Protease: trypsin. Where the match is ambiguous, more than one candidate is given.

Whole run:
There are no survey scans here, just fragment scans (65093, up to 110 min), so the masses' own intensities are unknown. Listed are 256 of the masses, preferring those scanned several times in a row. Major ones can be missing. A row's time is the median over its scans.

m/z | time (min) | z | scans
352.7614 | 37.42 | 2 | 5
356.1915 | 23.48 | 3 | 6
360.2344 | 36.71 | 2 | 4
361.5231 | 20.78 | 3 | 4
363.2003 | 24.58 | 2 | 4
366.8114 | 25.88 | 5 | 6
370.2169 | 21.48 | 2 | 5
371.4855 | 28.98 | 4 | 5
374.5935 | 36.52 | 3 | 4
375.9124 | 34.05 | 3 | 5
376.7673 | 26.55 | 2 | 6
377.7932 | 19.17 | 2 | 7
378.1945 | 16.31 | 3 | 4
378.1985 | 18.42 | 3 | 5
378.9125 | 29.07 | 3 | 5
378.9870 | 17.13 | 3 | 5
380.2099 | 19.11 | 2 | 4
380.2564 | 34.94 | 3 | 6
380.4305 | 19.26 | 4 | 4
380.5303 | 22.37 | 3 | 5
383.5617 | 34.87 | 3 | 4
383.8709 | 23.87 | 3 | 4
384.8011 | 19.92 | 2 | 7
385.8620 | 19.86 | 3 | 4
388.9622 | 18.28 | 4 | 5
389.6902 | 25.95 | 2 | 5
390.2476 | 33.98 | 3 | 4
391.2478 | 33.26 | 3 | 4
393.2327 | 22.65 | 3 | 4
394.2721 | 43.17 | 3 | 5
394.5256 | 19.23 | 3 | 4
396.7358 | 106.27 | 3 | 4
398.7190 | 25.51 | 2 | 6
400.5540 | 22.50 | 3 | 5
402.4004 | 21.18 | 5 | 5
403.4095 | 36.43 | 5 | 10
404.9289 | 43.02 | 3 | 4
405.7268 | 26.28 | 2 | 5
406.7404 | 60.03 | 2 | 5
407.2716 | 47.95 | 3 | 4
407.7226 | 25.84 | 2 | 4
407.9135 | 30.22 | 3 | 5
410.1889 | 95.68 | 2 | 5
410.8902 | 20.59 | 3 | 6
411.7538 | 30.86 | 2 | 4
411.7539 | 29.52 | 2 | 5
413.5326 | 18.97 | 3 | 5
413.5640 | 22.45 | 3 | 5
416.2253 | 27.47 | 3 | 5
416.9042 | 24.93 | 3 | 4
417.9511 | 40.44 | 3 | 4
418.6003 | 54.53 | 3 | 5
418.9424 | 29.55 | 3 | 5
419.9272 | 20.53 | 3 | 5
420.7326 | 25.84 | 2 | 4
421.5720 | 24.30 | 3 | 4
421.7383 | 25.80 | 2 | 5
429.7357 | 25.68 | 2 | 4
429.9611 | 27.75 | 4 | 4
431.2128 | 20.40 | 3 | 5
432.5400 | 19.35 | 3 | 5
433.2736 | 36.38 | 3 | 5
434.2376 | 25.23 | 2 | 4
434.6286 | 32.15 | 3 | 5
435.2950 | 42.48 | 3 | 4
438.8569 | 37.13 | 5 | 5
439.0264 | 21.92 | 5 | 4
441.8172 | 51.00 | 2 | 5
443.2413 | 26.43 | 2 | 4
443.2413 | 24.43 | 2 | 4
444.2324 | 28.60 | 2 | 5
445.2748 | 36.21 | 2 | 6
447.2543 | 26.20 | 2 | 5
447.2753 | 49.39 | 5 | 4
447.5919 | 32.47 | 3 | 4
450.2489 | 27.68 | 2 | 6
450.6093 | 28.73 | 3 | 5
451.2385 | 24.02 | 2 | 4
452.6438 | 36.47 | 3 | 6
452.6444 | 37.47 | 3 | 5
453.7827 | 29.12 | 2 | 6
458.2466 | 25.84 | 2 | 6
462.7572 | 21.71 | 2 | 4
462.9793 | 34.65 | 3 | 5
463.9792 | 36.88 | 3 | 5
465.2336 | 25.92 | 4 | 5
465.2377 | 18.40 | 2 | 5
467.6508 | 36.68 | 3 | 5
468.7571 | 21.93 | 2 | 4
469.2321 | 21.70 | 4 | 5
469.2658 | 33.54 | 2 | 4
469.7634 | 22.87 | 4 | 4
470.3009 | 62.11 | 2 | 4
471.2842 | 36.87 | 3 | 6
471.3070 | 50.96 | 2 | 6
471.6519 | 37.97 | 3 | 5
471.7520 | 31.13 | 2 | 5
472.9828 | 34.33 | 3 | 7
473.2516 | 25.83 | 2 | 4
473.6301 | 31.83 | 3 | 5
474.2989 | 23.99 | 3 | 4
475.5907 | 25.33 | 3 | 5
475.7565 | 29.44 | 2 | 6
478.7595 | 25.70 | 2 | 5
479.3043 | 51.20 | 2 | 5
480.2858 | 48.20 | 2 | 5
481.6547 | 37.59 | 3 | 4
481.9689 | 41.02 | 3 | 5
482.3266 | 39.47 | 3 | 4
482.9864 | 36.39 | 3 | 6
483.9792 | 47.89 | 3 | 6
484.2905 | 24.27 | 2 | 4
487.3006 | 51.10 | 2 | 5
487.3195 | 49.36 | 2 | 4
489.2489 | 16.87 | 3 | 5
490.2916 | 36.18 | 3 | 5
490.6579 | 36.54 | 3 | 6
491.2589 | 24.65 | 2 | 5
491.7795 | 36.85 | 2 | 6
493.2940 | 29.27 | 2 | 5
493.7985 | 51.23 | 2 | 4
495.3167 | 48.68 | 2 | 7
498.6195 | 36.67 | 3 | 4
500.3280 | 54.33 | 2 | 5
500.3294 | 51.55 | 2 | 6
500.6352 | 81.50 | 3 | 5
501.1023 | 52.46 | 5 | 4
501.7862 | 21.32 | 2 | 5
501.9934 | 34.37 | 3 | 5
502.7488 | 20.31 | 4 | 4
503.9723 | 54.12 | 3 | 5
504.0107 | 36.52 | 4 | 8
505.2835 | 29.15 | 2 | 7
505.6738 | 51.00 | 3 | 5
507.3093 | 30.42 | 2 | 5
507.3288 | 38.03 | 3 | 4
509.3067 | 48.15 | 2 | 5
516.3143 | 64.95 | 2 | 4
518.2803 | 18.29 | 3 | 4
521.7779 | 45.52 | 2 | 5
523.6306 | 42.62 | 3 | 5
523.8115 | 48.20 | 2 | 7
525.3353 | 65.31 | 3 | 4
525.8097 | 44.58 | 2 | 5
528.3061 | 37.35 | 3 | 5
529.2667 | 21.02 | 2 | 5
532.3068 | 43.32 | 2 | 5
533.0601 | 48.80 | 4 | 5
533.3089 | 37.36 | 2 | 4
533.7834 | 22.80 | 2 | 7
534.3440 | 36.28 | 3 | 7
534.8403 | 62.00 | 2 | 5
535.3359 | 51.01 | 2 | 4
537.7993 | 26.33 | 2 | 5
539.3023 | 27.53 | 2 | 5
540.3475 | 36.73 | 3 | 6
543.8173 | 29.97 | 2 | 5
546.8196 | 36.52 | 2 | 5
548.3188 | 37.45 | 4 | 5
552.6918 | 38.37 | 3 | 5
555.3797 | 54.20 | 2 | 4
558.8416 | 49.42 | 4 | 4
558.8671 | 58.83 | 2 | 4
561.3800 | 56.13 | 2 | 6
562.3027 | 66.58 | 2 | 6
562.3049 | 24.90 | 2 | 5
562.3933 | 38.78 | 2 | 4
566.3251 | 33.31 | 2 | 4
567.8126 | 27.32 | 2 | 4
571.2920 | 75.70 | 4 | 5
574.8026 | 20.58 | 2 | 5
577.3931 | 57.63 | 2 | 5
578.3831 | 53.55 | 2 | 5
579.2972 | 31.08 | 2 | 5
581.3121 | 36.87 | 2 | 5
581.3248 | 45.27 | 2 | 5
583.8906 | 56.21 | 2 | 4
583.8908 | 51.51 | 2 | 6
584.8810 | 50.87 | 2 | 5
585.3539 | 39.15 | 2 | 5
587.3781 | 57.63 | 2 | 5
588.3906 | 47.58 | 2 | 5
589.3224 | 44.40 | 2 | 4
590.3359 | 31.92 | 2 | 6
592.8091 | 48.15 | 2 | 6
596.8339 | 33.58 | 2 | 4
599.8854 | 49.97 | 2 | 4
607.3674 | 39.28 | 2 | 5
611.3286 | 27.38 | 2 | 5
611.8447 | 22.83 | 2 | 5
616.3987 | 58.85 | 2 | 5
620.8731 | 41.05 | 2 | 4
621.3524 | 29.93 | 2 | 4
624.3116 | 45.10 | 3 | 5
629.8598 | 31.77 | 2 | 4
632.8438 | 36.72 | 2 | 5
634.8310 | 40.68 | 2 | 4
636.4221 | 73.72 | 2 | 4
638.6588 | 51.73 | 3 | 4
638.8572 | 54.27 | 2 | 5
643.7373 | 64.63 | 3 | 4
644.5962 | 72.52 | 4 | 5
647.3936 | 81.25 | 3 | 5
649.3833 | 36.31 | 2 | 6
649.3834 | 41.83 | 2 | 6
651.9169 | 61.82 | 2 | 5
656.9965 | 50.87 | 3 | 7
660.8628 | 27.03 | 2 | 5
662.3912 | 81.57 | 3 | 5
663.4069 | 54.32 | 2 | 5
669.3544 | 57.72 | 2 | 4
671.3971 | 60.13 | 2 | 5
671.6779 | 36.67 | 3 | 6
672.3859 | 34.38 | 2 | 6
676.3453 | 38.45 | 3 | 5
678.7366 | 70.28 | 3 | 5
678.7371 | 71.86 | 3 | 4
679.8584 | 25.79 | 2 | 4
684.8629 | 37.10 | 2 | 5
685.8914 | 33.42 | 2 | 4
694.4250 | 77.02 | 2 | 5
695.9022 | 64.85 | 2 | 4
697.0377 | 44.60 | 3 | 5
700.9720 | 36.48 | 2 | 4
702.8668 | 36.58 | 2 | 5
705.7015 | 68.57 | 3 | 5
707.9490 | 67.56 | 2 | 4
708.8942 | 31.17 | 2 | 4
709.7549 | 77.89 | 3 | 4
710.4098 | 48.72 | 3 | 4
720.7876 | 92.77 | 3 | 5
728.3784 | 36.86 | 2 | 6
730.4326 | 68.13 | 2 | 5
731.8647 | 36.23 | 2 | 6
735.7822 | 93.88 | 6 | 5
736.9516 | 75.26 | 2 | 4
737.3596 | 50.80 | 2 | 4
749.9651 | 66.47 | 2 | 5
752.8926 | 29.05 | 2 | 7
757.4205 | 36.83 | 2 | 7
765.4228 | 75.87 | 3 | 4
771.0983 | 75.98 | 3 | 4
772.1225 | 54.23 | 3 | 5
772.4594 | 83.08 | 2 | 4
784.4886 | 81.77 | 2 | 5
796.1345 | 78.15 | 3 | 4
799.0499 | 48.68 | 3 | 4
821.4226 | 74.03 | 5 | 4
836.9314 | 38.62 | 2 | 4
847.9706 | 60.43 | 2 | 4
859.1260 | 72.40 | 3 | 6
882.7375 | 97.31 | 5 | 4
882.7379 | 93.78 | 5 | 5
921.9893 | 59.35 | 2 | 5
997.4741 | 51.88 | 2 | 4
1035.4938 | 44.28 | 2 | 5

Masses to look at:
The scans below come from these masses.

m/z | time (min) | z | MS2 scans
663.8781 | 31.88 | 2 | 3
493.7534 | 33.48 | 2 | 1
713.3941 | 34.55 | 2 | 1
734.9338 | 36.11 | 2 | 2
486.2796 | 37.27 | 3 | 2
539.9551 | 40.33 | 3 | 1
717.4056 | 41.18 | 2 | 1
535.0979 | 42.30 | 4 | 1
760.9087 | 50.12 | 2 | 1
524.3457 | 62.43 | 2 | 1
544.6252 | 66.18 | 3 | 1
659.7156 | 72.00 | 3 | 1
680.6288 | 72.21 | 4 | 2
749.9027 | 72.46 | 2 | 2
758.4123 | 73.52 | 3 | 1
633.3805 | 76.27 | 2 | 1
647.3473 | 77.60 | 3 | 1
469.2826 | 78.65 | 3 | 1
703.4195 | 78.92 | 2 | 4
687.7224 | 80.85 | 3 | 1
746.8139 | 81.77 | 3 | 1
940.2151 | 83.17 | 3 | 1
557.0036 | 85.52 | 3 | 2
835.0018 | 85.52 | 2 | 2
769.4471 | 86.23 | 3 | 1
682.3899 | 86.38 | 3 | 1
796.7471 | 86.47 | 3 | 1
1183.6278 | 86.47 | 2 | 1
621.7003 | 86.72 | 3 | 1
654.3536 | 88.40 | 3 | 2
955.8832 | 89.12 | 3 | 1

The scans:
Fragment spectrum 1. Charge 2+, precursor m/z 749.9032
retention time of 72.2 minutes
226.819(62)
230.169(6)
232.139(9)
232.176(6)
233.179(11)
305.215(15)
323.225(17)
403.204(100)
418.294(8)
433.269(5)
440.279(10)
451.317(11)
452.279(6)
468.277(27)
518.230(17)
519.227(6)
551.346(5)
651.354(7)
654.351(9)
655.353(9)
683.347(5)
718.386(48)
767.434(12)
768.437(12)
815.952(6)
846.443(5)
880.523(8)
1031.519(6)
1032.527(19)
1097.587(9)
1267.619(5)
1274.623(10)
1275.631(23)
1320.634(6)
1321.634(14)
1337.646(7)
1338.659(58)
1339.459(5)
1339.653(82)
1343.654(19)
Matches:
- (+304.21)-YWLITN(+0.98)GNGR (0.98)
What each peak is:
* 232.139 = y2
* 305.215 = cleaved tag
* 403.204 = y4
* 440.279 = a1
* 468.277 = b1
* 518.230 = y5
* 654.351 = b2
* 767.434 = b3
* 880.523 = b4
* 1031.519 = y9

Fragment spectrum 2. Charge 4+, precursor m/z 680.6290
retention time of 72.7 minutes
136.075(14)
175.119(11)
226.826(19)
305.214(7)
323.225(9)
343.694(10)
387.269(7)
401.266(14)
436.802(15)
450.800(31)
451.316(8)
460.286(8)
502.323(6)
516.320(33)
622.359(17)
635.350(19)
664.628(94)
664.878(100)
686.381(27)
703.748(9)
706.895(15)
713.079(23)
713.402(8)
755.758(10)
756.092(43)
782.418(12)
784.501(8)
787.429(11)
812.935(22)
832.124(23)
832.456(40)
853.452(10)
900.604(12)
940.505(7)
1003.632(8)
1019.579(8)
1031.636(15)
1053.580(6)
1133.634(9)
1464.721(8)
Matches:
- (+304.21)-RGVLAVMPDM(+15.99)DK(+304.21)FPYTVR (0.90)
What each peak is:
* 136.075 = immonium Y
* 175.119 = y1
* 305.214 = cleaved tag
* 401.266 = b5(2+)
* 450.800 = b6(2+)
* 516.320 = b7(2+)
* 622.359 = b9(2+)
* 635.350 = y5
* 664.628 = p-CH4SO(4+)
* 664.878 = p-CH4SO(4+)+i
* 782.418 = y6
* 784.501 = b5-NH3
* 1031.636 = b7

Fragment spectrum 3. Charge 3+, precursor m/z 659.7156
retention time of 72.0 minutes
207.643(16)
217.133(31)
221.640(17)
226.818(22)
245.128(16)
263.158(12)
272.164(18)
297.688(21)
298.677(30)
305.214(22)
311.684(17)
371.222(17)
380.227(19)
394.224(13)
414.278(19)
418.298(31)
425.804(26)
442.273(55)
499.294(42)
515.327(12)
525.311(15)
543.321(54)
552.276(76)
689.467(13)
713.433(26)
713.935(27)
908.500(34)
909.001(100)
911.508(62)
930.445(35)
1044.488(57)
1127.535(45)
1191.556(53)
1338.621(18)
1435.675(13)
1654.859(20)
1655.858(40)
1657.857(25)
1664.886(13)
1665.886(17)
Matches:
- (+304.21)-LK(+304.21)PSLYDFTER (0.90)
What each peak is:
* 305.214 = cleaved tag
* 418.298 = b1
* 425.804 = b2(2+)
* 552.276 = y4
* 713.433 = b7(2+)
* 713.935 = b7(2+)+i
* 1127.535 = y9

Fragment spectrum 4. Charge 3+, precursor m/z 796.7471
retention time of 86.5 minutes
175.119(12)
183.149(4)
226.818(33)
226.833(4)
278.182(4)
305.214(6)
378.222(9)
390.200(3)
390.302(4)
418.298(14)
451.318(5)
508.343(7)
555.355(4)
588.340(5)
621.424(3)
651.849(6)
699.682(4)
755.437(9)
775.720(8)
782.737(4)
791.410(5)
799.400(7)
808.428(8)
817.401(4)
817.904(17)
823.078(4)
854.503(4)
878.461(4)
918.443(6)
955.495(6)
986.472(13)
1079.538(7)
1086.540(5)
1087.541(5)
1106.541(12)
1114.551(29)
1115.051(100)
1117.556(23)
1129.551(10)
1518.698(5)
Matches:
- (+304.21)-IHAEVPLSEMFGYATQLR + a sodium ion in place of a proton (+21.982 Da) (site open) (0.90)
What each peak is:
* 175.119 = y1
* 278.182 = b2(2+)
* 305.214 = cleaved tag
* 378.222 = b4(2+)
* 390.302 = a1
* 418.298 = b1
* 555.355 = b2
* 588.340 = y5
* 651.849 = b9(2+)
* 755.437 = b4
* 791.410 = y7-NH3
* 808.428 = y7
* 817.401 = y14(2+)
* 854.503 = b5
* 955.495 = y8
* 1086.540 = y9
* 1087.541 = y9+i

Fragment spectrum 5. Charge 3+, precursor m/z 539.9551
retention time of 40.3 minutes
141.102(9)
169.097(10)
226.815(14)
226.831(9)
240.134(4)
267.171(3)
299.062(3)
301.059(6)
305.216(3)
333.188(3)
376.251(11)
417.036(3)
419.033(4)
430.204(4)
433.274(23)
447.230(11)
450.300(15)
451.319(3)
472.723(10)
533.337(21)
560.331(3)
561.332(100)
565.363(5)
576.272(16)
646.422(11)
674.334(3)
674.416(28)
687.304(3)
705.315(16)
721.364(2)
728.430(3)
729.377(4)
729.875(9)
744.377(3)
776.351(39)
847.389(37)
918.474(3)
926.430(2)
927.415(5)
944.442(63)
Matches:
- (+304.21)-AGQLPAAEENGTR (0.99)
What each peak is:
* 141.102 = int PA-CO
* 169.097 = int PA
* 240.134 = int PAA
* 305.216 = cleaved tag
* 333.188 = y3
* 376.251 = b1
* 430.204 = y4-NH3
* 433.274 = b2
* 447.230 = y4
* 472.723 = y9(2+)
* 533.337 = a3
* 561.332 = b3
* 576.272 = y5
* 646.422 = a4
* 674.416 = b4
* 687.304 = y6-H2O
* 705.315 = y6
* 776.351 = y7
* 847.389 = y8
* 926.430 = y9-H2O
* 927.415 = y9-NH3
* 944.442 = y9

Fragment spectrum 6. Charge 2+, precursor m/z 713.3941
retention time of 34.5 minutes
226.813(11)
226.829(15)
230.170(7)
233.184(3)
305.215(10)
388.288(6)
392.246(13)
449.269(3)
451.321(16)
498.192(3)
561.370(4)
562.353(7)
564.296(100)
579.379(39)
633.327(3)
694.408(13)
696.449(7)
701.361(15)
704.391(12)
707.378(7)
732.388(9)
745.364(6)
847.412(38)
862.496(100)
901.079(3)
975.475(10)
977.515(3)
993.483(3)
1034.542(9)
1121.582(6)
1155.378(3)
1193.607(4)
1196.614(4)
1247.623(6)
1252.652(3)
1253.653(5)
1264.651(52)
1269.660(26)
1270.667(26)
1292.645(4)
Matches: no reliable match

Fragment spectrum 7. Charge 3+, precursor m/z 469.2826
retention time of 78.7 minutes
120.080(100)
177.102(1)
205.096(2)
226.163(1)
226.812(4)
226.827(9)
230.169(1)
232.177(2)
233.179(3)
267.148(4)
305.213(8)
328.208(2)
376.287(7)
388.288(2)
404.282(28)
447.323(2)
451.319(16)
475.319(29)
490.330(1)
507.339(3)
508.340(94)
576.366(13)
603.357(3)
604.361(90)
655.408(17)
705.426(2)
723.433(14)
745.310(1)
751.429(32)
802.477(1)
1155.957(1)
Matches:
- (+304.21)-VAEFFGK(+304.21) (0.99)
What each peak is:
* 120.080 = immonium F
* 177.102 = int FG-CO
* 205.096 = int FG
* 226.163 = y1(2+)
* 305.213 = cleaved tag
* 328.208 = y3(2+)
* 376.287 = a1
* 404.282 = b1
* 447.323 = a2
* 451.319 = y1
* 475.319 = b2
* 490.330 = y2-H2O
* 508.340 = y2
* 576.366 = a3
* 604.361 = b3
* 655.408 = y3
* 723.433 = a4
* 751.429 = b4
* 802.477 = y4

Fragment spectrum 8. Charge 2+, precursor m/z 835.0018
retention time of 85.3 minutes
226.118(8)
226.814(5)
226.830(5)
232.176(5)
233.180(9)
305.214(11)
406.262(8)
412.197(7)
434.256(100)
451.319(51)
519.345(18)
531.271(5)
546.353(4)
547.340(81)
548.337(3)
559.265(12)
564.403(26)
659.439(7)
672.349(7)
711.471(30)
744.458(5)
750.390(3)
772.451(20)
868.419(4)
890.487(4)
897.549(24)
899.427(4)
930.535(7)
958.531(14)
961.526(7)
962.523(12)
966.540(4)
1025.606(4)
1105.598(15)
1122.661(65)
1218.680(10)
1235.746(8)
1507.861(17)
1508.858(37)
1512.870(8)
Matches:
- (+304.21)-EIPQWFIK(+304.21) (0.99)
What each peak is:
* 226.118 = int PQ
* 305.214 = cleaved tag
* 406.262 = a1
* 412.197 = int PQW
* 434.256 = b1
* 451.319 = y1
* 519.345 = a2
* 547.340 = b2
* 559.265 = int PQWF
* 564.403 = y2
* 672.349 = int PQWFI
* 711.471 = y3
* 744.458 = a4
* 772.451 = b4
* 897.549 = y4
* 930.535 = a5
* 958.531 = b5
* 1025.606 = y5
* 1105.598 = b6
* 1122.661 = y6
* 1218.680 = b7
* 1235.746 = y7

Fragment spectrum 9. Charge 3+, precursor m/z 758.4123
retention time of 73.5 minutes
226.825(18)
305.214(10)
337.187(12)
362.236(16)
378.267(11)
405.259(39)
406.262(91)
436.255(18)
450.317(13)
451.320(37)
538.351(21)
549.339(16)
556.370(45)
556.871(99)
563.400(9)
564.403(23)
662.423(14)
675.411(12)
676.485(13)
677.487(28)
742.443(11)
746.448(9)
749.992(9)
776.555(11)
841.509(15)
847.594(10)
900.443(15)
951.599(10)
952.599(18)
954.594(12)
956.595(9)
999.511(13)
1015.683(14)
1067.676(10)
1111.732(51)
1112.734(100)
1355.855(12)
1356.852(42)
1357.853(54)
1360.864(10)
Matches:
- (+304.21)-METYAVFGNPIAHSK(+304.21) (0.99)
What each peak is:
* 305.214 = cleaved tag
* 436.255 = b1
* 451.320 = y1
* 538.351 = y2
* 675.411 = y3
* 746.448 = y4
* 900.443 = b5
* 999.511 = b6

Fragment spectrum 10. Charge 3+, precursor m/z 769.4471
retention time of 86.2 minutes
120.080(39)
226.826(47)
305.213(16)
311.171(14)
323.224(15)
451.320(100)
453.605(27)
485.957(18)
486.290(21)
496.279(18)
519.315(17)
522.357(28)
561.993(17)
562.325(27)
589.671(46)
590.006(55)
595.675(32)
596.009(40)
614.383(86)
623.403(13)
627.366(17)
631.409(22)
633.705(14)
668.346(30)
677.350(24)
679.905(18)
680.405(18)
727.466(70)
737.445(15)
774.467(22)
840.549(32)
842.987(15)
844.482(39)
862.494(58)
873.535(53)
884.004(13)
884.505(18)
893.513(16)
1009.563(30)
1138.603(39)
Matches:
- (+304.21)-VLNSGSFEQSLILYK(+304.21) (0.99)
What each peak is:
* 120.080 = immonium F
* 305.213 = cleaved tag
* 451.320 = y1
* 614.383 = y2
* 631.409 = b3
* 727.466 = y3
* 840.549 = y4
* 844.482 = b6-H2O
* 862.494 = b6
* 1009.563 = b7
* 1138.603 = b8

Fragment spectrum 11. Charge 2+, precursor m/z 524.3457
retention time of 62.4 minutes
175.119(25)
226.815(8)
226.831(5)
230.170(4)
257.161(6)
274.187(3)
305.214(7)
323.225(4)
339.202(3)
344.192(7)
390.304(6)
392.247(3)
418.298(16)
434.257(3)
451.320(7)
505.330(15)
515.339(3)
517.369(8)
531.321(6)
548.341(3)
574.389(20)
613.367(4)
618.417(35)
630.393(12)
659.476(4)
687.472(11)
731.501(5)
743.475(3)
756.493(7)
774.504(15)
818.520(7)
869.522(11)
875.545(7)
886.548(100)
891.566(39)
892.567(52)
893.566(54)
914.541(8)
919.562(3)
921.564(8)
Matches:
- (+304.21)-IVGISVR (0.99)
What each peak is:
* 175.119 = y1
* 257.161 = y2-NH3
* 274.187 = y2
* 305.214 = cleaved tag
* 344.192 = y3-NH3
* 390.304 = a1
* 418.298 = b1
* 515.339 = p-H2O(2+)
* 517.369 = b2
* 531.321 = y5
* 574.389 = b3
* 613.367 = y6-NH3
* 630.393 = y6
* 659.476 = a4
* 687.472 = b4
* 756.493 = b5-H2O
* 774.504 = b5

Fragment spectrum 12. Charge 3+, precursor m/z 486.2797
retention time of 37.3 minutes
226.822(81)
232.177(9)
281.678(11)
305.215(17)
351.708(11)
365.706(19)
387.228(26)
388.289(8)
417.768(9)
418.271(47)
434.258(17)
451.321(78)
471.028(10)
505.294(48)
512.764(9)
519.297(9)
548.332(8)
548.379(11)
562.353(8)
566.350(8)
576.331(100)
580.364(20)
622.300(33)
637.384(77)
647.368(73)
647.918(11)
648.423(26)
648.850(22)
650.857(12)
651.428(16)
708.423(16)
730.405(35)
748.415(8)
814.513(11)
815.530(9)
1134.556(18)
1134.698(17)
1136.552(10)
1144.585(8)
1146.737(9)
Matches:
- (+304.21)-EAAATAGEK(+304.21) with an M+1 precursor (0.90)
What each peak is:
* 281.678 = y2-H2O(2+)
* 305.215 = cleaved tag
* 434.258 = b1
* 451.321 = y1
* 505.294 = b2
* 548.332 = a3
* 562.353 = y2-H2O
* 576.331 = b3
* 580.364 = y2
* 637.384 = y3
* 647.368 = b4
* 708.423 = y4
* 730.405 = b5-H2O
* 748.415 = b5

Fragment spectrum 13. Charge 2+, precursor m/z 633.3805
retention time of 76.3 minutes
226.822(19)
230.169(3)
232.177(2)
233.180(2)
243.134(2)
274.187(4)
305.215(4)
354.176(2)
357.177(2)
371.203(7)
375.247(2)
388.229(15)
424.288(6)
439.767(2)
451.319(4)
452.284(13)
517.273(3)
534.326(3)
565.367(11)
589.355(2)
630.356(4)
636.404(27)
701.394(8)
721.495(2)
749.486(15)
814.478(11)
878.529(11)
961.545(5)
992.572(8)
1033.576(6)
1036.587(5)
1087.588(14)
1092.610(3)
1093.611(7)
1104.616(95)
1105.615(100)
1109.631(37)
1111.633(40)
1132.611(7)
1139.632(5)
Matches:
- (+304.21)-FLALENVR (0.99)
What each peak is:
* 274.187 = y2
* 305.215 = cleaved tag
* 357.177 = int LEN
* 371.203 = y3-NH3
* 388.229 = y3
* 424.288 = a1
* 452.284 = b1
* 517.273 = y4
* 565.367 = b2
* 630.356 = y5
* 636.404 = b3
* 701.394 = y6
* 721.495 = a4
* 749.486 = b4
* 814.478 = y7
* 878.529 = b5
* 992.572 = b6

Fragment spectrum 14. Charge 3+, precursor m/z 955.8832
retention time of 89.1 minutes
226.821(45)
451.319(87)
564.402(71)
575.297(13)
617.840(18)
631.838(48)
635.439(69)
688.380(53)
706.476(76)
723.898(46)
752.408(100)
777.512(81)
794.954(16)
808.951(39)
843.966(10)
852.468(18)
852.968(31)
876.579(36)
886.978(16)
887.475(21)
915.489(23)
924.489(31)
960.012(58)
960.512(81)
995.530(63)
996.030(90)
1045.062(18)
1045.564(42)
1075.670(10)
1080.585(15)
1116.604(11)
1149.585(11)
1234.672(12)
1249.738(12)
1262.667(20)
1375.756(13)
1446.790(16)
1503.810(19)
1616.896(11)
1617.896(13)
Matches:
- (+304.21)-RLMEEEGILAGISSGAAVAAALK(+304.21) (0.99)
What each peak is:
* 451.319 = y1
* 564.402 = y2
* 575.297 = b7(2+)
* 631.838 = b8(2+)
* 635.439 = y3
* 688.380 = b9(2+)
* 706.476 = y4
* 723.898 = b10(2+)
* 752.408 = b11(2+)
* 777.512 = y5
* 808.951 = b12(2+)
* 852.468 = b13(2+)
* 852.968 = b13(2+)+i
* 876.579 = y6
* 886.978 = b14-H2O(2+)
* 887.475 = b14-NH3(2+)
* 915.489 = b15-H2O(2+)
* 924.489 = b15(2+)
* 960.012 = b16(2+)
* 960.512 = b16(2+)+i
* 995.530 = b17(2+)
* 996.030 = b17(2+)+i
* 1045.062 = b18(2+)
* 1045.564 = b18(2+)+i
* 1075.670 = y9
* 1080.585 = b19(2+)
* 1149.585 = b7
* 1234.672 = a8
* 1249.738 = y11
* 1262.667 = b8
* 1375.756 = b9
* 1446.790 = b10
* 1503.810 = b11
* 1616.896 = b12
* 1617.896 = b12+i

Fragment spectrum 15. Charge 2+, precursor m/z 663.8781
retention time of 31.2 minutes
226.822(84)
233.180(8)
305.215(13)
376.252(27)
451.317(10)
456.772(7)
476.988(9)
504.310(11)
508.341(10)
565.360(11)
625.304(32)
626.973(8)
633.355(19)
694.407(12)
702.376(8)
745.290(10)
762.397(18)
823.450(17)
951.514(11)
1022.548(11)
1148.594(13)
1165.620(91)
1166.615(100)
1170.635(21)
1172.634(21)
Matches:
- (+304.21)-AQQ(+0.98)EGGK(+304.21) (0.99)
What each peak is:
* 305.215 = cleaved tag
* 376.252 = b1
* 451.317 = y1
* 504.310 = b2
* 508.341 = y2
* 565.360 = y3
* 633.355 = b3
* 694.407 = y4
* 762.397 = b4
* 823.450 = y5
* 951.514 = y6

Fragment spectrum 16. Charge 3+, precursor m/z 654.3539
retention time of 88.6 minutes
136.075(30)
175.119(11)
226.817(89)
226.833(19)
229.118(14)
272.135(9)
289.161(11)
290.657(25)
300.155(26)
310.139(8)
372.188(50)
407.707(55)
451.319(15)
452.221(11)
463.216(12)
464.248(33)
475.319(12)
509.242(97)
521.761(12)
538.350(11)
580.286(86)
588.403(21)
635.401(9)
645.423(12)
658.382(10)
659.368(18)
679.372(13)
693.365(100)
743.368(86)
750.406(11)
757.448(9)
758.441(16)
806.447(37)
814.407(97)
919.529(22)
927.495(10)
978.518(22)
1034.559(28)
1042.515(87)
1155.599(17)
Matches:
- (+304.21)-M(+15.99)GAYAIDLLLAGYGGR (0.99)
What each peak is:
* 136.075 = immonium Y
* 175.119 = y1
* 229.118 = int ID
* 272.135 = y3-NH3
* 289.161 = y3
* 300.155 = int AID
* 452.221 = y4
* 463.216 = int YAID
* 509.242 = y5
* 580.286 = y6
* 679.372 = b4-CH4SO
* 693.365 = y7
* 743.368 = b4
* 750.406 = b5-CH4SO
* 806.447 = y8
* 814.407 = b5
* 919.529 = y9
* 927.495 = b6
* 978.518 = b7-CH4SO
* 1034.559 = y10
* 1042.515 = b7
* 1155.599 = b8

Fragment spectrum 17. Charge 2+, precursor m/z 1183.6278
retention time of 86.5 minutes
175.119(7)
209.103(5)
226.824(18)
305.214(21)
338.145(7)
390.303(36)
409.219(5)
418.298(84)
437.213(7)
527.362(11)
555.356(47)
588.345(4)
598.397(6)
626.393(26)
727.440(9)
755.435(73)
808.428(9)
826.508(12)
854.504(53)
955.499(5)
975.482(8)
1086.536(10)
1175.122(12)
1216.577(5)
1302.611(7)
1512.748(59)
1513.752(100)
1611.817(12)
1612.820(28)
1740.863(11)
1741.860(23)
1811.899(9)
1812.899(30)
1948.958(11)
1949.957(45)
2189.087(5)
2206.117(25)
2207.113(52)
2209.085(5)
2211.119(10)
Compared with scan 4, the neutral mass is about 21.98 Da lighter. Recurring here: that scan's b2, b4, b5, y1, y5, y7, y8 and y9.
Matches:
- (+304.21)-IHAEVPLSEMFGYATQLR (0.99)
What each peak is:
* 175.119 = y1
* 209.103 = int HA
* 305.214 = cleaved tag
* 338.145 = int HAE
* 390.303 = a1
* 418.298 = b1
* 437.213 = int HAEV
* 527.362 = a2
* 555.356 = b2
* 588.345 = y5
* 598.397 = a3
* 626.393 = b3
* 727.440 = a4
* 755.435 = b4
* 808.428 = y7
* 826.508 = a5
* 854.504 = b5
* 955.499 = y8
* 1086.536 = y9
* 1175.122 = p-NH3(2+)
* 1302.611 = y11
* 1512.748 = y13
* 1513.752 = y13+i
* 1611.817 = y14
* 1740.863 = y15
* 1741.860 = y15+i
* 1811.899 = y16
* 1948.958 = y17

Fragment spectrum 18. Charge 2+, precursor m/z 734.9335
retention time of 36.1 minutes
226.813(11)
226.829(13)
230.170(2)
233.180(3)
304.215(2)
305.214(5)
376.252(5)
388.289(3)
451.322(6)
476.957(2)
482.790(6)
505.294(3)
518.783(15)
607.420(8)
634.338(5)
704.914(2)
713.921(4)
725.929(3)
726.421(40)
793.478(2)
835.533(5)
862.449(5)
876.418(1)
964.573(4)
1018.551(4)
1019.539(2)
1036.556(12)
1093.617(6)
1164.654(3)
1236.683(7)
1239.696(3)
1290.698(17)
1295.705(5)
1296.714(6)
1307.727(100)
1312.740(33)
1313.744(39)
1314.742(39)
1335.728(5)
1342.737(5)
Matches:
- (+304.21)-AEEVERK(+304.21) (0.99)
What each peak is:
* 305.214 = cleaved tag
* 376.252 = b1
* 451.322 = y1
* 482.790 = y5(2+)
* 505.294 = b2
* 607.420 = y2
* 634.338 = b3
* 725.929 = p-H2O(2+)
* 726.421 = p-NH3(2+)
* 835.533 = y4
* 862.449 = b5
* 964.573 = y5
* 1018.551 = b6
* 1093.617 = y6

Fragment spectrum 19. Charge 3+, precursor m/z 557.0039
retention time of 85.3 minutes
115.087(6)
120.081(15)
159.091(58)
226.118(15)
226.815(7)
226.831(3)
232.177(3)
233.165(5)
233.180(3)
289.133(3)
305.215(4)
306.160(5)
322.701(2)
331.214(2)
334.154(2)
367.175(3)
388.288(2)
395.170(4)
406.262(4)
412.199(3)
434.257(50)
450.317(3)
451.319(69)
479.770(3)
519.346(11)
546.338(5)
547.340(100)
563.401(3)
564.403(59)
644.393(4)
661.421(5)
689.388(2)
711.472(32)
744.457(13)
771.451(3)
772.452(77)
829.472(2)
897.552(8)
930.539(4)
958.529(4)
The same neutral mass as scan 8, in a different charge state and at about the same time. The peaks in common include that scan's b1, b2, b4, b5, y1, y2, y3 and y4.
Matches:
- (+304.21)-EIPQWFIK(+304.21) (0.99)
What each peak is:
* 120.081 = immonium F
* 159.091 = immonium W
* 226.118 = int PQ
* 305.215 = cleaved tag
* 306.160 = int WF-CO
* 334.154 = int WF
* 406.262 = a1
* 412.199 = int PQW
* 434.257 = b1
* 451.319 = y1
* 519.346 = a2
* 547.340 = b2
* 564.403 = y2
* 644.393 = b3
* 711.472 = y3
* 744.457 = a4
* 772.452 = b4
* 897.552 = y4
* 930.539 = a5
* 958.529 = b5

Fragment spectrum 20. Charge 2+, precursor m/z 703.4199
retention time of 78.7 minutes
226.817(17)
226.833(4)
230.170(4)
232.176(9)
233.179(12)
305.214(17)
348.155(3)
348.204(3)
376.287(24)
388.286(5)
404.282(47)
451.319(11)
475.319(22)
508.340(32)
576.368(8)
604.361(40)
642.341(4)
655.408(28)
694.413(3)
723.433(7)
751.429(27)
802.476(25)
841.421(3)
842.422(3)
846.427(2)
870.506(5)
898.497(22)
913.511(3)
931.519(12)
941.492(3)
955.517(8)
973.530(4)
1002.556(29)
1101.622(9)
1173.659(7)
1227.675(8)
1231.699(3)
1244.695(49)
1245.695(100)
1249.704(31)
The same neutral mass as scan 7, in a different charge state and at about the same time. Recurring here: scan 7's b1, b2, b3, b4, y1, y2, y3 and y4.
Matches:
- (+304.21)-VAEFFGK(+304.21) (0.99)
What each peak is:
* 305.214 = cleaved tag
* 348.155 = int AEF
* 376.287 = a1
* 404.282 = b1
* 451.319 = y1
* 475.319 = b2
* 508.340 = y2
* 576.368 = a3
* 604.361 = b3
* 655.408 = y3
* 694.413 = p-H2O(2+)
* 723.433 = a4
* 751.429 = b4
* 802.476 = y4
* 870.506 = a5
* 898.497 = b5
* 913.511 = y5-H2O
* 931.519 = y5
* 955.517 = b6
* 1002.556 = y6

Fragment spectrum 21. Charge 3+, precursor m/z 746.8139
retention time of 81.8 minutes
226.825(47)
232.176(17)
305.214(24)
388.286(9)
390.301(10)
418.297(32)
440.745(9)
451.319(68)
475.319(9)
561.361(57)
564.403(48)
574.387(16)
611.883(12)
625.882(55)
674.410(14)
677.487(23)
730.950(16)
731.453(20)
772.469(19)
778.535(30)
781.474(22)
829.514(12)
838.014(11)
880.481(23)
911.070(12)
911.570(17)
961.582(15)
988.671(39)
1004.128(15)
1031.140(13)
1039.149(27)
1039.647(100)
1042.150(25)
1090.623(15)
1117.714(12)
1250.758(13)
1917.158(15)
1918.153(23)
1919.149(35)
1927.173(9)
Matches:
- (+304.21)-LGVK(+304.21)DEPLTLLK(+304.21) (0.99)
What each peak is:
* 305.214 = cleaved tag
* 390.301 = a1
* 418.297 = b1
* 451.319 = y1
* 475.319 = b2
* 561.361 = b5(2+)
* 564.403 = y2
* 574.387 = b3
* 625.882 = b6(2+)
* 674.410 = b7(2+)
* 677.487 = y3
* 730.950 = b8(2+)
* 731.453 = b8(2+)+i
* 772.469 = b9-H2O(2+)
* 778.535 = y4
* 781.474 = b9(2+)
* 838.014 = b10(2+)
* 911.070 = y11(2+)
* 911.570 = y11(2+)+i
* 988.671 = y6
* 1117.714 = y7
* 1250.758 = b6

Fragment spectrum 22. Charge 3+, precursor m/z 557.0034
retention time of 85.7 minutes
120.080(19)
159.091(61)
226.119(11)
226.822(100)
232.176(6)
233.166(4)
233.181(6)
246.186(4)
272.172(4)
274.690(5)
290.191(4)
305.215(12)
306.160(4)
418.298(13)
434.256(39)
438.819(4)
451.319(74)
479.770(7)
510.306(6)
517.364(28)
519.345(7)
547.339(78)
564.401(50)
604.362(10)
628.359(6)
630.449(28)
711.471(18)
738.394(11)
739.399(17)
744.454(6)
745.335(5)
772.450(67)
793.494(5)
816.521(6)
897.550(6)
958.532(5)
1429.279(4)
The same neutral mass as scan 8, at another charge and at about the same time. Shared peaks include scan 8's b1, b2, b4, b5, y1, y2, y3 and y4.
Matches:
- (+304.21)-EIPQWFIK(+304.21) (0.99)
What each peak is:
* 120.080 = immonium F
* 159.091 = immonium W
* 226.119 = int PQ
* 305.215 = cleaved tag
* 434.256 = b1
* 451.319 = y1
* 519.345 = a2
* 547.339 = b2
* 564.401 = y2
* 711.471 = y3
* 744.454 = a4
* 772.450 = b4
* 897.550 = y4
* 958.532 = b5

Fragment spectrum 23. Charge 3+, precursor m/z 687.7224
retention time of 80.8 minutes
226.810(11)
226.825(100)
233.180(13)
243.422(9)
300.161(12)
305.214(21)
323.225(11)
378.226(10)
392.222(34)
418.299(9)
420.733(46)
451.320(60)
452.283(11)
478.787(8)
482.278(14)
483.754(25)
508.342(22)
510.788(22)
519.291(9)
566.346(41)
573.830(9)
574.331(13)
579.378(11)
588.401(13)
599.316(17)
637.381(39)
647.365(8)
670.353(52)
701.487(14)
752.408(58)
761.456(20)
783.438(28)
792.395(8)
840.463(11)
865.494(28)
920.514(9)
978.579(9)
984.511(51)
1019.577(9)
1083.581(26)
Matches:
- (+304.21)-FM(+15.99)ALGSGVIIDADK(+304.21) (0.99)
What each peak is:
* 305.214 = cleaved tag
* 451.320 = y1
* 452.283 = b1
* 566.346 = y2
* 599.316 = b2
* 637.381 = y3
* 670.353 = b3
* 752.408 = y4
* 783.438 = b4
* 840.463 = b5
* 865.494 = y5
* 920.514 = b7-CH4SO
* 978.579 = y6
* 984.511 = b7
* 1019.577 = b8-CH4SO
* 1083.581 = b8

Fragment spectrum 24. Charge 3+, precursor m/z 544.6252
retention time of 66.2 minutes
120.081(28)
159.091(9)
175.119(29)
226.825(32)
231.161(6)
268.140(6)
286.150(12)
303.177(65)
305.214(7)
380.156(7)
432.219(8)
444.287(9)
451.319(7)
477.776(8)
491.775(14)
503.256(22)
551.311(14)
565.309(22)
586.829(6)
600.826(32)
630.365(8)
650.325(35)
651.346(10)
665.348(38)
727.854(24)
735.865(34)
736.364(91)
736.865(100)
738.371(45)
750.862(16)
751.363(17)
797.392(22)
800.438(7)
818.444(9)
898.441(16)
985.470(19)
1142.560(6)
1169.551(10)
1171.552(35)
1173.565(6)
Matches:
- (+304.21)-RWSTFFAEQR (0.99)
What each peak is:
* 120.081 = immonium F
* 159.091 = immonium W
* 175.119 = y1
* 231.161 = b1(2+)
* 286.150 = y2-NH3
* 303.177 = y2
* 305.214 = cleaved tag
* 432.219 = y3
* 491.775 = b5(2+)
* 503.256 = y4
* 565.309 = b6(2+)
* 600.826 = b7(2+)
* 630.365 = b2-NH3
* 650.325 = y5
* 665.348 = b8(2+)
* 797.392 = y6
* 818.444 = b4-NH3
* 898.441 = y7
* 985.470 = y8
* 1171.552 = y9

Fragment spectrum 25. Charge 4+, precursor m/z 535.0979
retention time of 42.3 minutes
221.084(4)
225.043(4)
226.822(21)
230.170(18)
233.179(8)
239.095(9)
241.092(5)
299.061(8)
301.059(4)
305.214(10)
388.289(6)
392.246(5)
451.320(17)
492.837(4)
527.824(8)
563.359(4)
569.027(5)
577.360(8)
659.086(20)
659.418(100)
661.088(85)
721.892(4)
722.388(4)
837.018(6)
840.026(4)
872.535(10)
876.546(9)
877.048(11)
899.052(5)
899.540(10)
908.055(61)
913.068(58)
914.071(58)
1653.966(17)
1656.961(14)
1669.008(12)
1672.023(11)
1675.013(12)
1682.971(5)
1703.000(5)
Matches:
- (+304.21)-SK(+304.21)TEVTK(+304.21)K(+304.21) (0.90)
What each peak is:
* 305.214 = cleaved tag
* 392.246 = b1
* 451.320 = y1
* 492.837 = y3(2+)
* 527.824 = b4(2+)
* 577.360 = b5(2+)

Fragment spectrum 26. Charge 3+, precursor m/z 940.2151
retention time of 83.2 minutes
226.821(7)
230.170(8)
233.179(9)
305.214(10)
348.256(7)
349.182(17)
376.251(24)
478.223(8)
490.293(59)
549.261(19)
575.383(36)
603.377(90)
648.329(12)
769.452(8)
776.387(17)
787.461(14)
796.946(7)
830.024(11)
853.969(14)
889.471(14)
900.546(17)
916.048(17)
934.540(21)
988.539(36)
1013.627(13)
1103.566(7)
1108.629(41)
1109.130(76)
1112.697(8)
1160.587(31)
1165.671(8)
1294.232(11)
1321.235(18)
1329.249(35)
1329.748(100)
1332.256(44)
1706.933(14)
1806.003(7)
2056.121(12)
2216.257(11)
Matches:
- (+304.21)-ANIPSILVNK(+304.21)GDVIQVAESSR (0.99)
What each peak is:
* 305.214 = cleaved tag
* 348.256 = a1
* 349.182 = y3
* 376.251 = b1
* 478.223 = y4
* 490.293 = b2
* 549.261 = y5
* 575.383 = a3
* 603.377 = b3
* 648.329 = y6
* 769.452 = b5-H2O
* 776.387 = y7
* 787.461 = b5
* 796.946 = y12(2+)
* 830.024 = b10(2+)
* 853.969 = y13(2+)
* 889.471 = y8
* 900.546 = b6
* 916.048 = b12(2+)
* 934.540 = p-NH3(3+)
* 988.539 = y9
* 1013.627 = b7
* 1103.566 = y10
* 1108.629 = y18(2+)
* 1109.130 = y18(2+)+i
* 1112.697 = b8
* 1160.587 = y11
* 1706.933 = y13
* 1806.003 = y14
* 2216.257 = y18

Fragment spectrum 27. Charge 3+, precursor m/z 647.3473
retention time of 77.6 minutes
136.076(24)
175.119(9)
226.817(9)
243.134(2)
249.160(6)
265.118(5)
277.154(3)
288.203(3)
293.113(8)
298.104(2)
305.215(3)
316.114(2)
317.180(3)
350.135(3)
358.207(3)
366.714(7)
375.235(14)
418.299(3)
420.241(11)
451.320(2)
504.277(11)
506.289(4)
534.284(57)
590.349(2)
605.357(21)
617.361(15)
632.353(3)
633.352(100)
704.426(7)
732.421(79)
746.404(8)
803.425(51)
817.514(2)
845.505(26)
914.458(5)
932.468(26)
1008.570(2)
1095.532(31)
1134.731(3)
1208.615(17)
Matches:
- (+304.21)-DNVVIYEGELESLR (0.99)
What each peak is:
* 136.076 = immonium Y
* 175.119 = y1
* 243.134 = int EL
* 249.160 = int IY-CO
* 265.118 = int YE-CO
* 277.154 = int IY
* 288.203 = y2
* 293.113 = int YE
* 298.104 = int EGE-H2O
* 305.215 = cleaved tag
* 316.114 = int EGE
* 350.135 = int YEG
* 358.207 = y3-NH3
* 375.235 = y3
* 420.241 = b1
* 504.277 = y4
* 506.289 = a2
* 534.284 = b2
* 605.357 = a3
* 617.361 = y5
* 633.352 = b3
* 704.426 = a4
* 732.421 = b4
* 746.404 = y6
* 803.425 = y7
* 817.514 = a5
* 845.505 = b5
* 914.458 = y8-H2O
* 932.468 = y8
* 1008.570 = b6
* 1095.532 = y9
* 1208.615 = y10

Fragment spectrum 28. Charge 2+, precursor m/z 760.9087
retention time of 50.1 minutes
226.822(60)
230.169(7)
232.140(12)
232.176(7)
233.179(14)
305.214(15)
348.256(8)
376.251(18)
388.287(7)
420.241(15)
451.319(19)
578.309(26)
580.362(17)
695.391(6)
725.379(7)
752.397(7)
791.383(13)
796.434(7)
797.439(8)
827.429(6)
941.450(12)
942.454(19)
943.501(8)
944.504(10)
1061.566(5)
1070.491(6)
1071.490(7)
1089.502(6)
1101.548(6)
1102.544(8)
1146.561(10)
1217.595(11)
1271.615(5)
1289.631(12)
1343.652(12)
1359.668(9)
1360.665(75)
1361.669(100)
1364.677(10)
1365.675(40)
Matches:
- (+304.21)-ASDFTDEK(+304.21) (0.99)
What each peak is:
* 305.214 = cleaved tag
* 348.256 = a1
* 376.251 = b1
* 451.319 = y1
* 578.309 = b3
* 580.362 = y2
* 695.391 = y3
* 725.379 = b4
* 752.397 = p-NH3(2+)
* 796.434 = y4
* 941.450 = b6
* 943.501 = y5
* 1070.491 = b7
* 1071.490 = b7+i

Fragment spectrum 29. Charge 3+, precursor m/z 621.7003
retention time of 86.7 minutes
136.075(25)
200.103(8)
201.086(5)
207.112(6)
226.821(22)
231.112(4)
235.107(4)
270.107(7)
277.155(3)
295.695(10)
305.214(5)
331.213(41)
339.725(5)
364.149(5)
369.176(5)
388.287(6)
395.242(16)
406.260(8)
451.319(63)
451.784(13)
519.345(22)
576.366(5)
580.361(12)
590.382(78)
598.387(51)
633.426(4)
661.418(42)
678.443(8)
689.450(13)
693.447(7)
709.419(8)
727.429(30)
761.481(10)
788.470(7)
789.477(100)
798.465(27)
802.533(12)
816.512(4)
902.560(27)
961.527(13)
Matches:
- (+304.21)-TLAAQLYAEFK(+304.21) (0.99)
What each peak is:
* 136.075 = immonium Y
* 200.103 = int AQ
* 201.086 = int AE
* 207.112 = int YA-CO
* 235.107 = int YA
* 277.155 = int LY
* 305.214 = cleaved tag
* 364.149 = int YAE
* 406.260 = b1
* 451.319 = y1
* 519.345 = b2
* 590.382 = b3
* 598.387 = y2
* 633.426 = a4
* 661.418 = b4
* 709.419 = y3-H2O
* 727.429 = y3
* 761.481 = a5
* 789.477 = b5
* 798.465 = y4
* 902.560 = b6
* 961.527 = y5

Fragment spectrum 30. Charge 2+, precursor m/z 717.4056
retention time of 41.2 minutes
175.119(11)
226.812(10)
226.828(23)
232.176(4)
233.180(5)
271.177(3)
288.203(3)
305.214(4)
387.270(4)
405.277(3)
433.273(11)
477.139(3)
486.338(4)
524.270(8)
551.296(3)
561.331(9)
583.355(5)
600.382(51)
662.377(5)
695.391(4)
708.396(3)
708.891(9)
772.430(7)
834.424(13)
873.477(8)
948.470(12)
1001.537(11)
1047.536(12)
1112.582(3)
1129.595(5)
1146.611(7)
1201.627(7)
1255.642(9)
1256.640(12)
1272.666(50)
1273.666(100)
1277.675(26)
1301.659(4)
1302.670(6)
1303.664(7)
Matches:
- (+304.21)-QQTGDNVVIR (0.99)
What each peak is:
* 175.119 = y1
* 271.177 = y2-NH3
* 288.203 = y2
* 305.214 = cleaved tag
* 387.270 = y3
* 405.277 = a1
* 433.273 = b1
* 486.338 = y4
* 561.331 = b2
* 583.355 = y5-NH3
* 600.382 = y5
* 662.377 = b3
* 708.396 = p-H2O(2+)
* 708.891 = p-NH3(2+)
* 772.430 = y7
* 834.424 = b5
* 873.477 = y8
* 948.470 = b6
* 1001.537 = y9
* 1047.536 = b7
* 1146.611 = b8

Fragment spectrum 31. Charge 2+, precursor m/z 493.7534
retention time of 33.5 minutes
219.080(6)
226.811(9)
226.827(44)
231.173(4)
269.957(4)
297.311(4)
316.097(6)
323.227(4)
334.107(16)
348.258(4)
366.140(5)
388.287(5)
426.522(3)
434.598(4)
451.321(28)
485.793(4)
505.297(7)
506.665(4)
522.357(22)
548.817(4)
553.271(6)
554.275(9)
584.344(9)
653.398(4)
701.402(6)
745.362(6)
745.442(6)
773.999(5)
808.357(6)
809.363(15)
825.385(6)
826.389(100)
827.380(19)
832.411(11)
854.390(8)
Matches: no reliable match

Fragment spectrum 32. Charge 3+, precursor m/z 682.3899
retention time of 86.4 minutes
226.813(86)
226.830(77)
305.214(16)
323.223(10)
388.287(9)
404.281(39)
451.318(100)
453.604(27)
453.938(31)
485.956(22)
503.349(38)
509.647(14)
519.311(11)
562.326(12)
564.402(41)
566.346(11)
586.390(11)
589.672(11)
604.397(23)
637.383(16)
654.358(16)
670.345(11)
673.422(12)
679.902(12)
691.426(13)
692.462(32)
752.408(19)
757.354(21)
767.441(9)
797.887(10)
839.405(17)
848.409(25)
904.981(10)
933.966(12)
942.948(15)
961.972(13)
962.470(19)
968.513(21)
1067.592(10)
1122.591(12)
Against scan 23, this peptide measures about 16.00 Da lighter. Recurring here: that scan's y1, y2, y3 and y4. Shifted by that mass: scan 23's b3 to 654.358, b4 to 767.441, b7 to 968.513, b8 to 1067.592.
Matches:
- (+304.21)-FMALGSGVIIDADK(+304.21) (0.99)
What each peak is:
* 305.214 = cleaved tag
* 451.318 = y1
* 566.346 = y2
* 637.383 = y3
* 654.358 = b3
* 752.408 = y4
* 767.441 = b4
* 968.513 = b7
* 1067.592 = b8

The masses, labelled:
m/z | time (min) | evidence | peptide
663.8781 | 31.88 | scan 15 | (+304.21)-AQQ(+0.98)EGGK(+304.21)
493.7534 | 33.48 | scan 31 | no label
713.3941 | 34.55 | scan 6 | no label
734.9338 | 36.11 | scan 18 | (+304.21)-AEEVERK(+304.21)
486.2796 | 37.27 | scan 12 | (+304.21)-EAAATAGEK(+304.21) with an M+1 precursor
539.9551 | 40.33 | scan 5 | (+304.21)-AGQLPAAEENGTR
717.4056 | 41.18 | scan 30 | (+304.21)-QQTGDNVVIR
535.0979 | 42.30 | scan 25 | (+304.21)-SK(+304.21)TEVTK(+304.21)K(+304.21)
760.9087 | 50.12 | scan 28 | (+304.21)-ASDFTDEK(+304.21)
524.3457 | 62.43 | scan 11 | (+304.21)-IVGISVR
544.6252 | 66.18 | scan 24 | (+304.21)-RWSTFFAEQR
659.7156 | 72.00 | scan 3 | (+304.21)-LK(+304.21)PSLYDFTER
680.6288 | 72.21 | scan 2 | (+304.21)-RGVLAVMPDM(+15.99)DK(+304.21)FPYTVR
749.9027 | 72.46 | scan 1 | (+304.21)-YWLITN(+0.98)GNGR
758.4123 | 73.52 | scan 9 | (+304.21)-METYAVFGNPIAHSK(+304.21)
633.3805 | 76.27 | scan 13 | (+304.21)-FLALENVR
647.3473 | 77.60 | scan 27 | (+304.21)-DNVVIYEGELESLR
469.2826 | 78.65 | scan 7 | (+304.21)-VAEFFGK(+304.21)
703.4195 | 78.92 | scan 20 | (+304.21)-VAEFFGK(+304.21)
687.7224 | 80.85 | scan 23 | (+304.21)-FM(+15.99)ALGSGVIIDADK(+304.21)
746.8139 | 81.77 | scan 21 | (+304.21)-LGVK(+304.21)DEPLTLLK(+304.21)
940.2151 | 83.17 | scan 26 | (+304.21)-ANIPSILVNK(+304.21)GDVIQVAESSR
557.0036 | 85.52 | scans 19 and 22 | (+304.21)-EIPQWFIK(+304.21)
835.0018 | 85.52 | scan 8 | (+304.21)-EIPQWFIK(+304.21)
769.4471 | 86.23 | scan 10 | (+304.21)-VLNSGSFEQSLILYK(+304.21)
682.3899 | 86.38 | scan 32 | (+304.21)-FMALGSGVIIDADK(+304.21)
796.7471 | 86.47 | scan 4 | (+304.21)-IHAEVPLSEMFGYATQLR and a sodium ion in place of a proton (+21.982 Da), position not fixed by the fragments
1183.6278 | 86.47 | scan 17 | (+304.21)-IHAEVPLSEMFGYATQLR
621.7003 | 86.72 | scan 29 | (+304.21)-TLAAQLYAEFK(+304.21)
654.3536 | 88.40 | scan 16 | (+304.21)-M(+15.99)GAYAIDLLLAGYGGR
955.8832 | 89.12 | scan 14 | (+304.21)-RLMEEEGILAGISSGAAVAAALK(+304.21)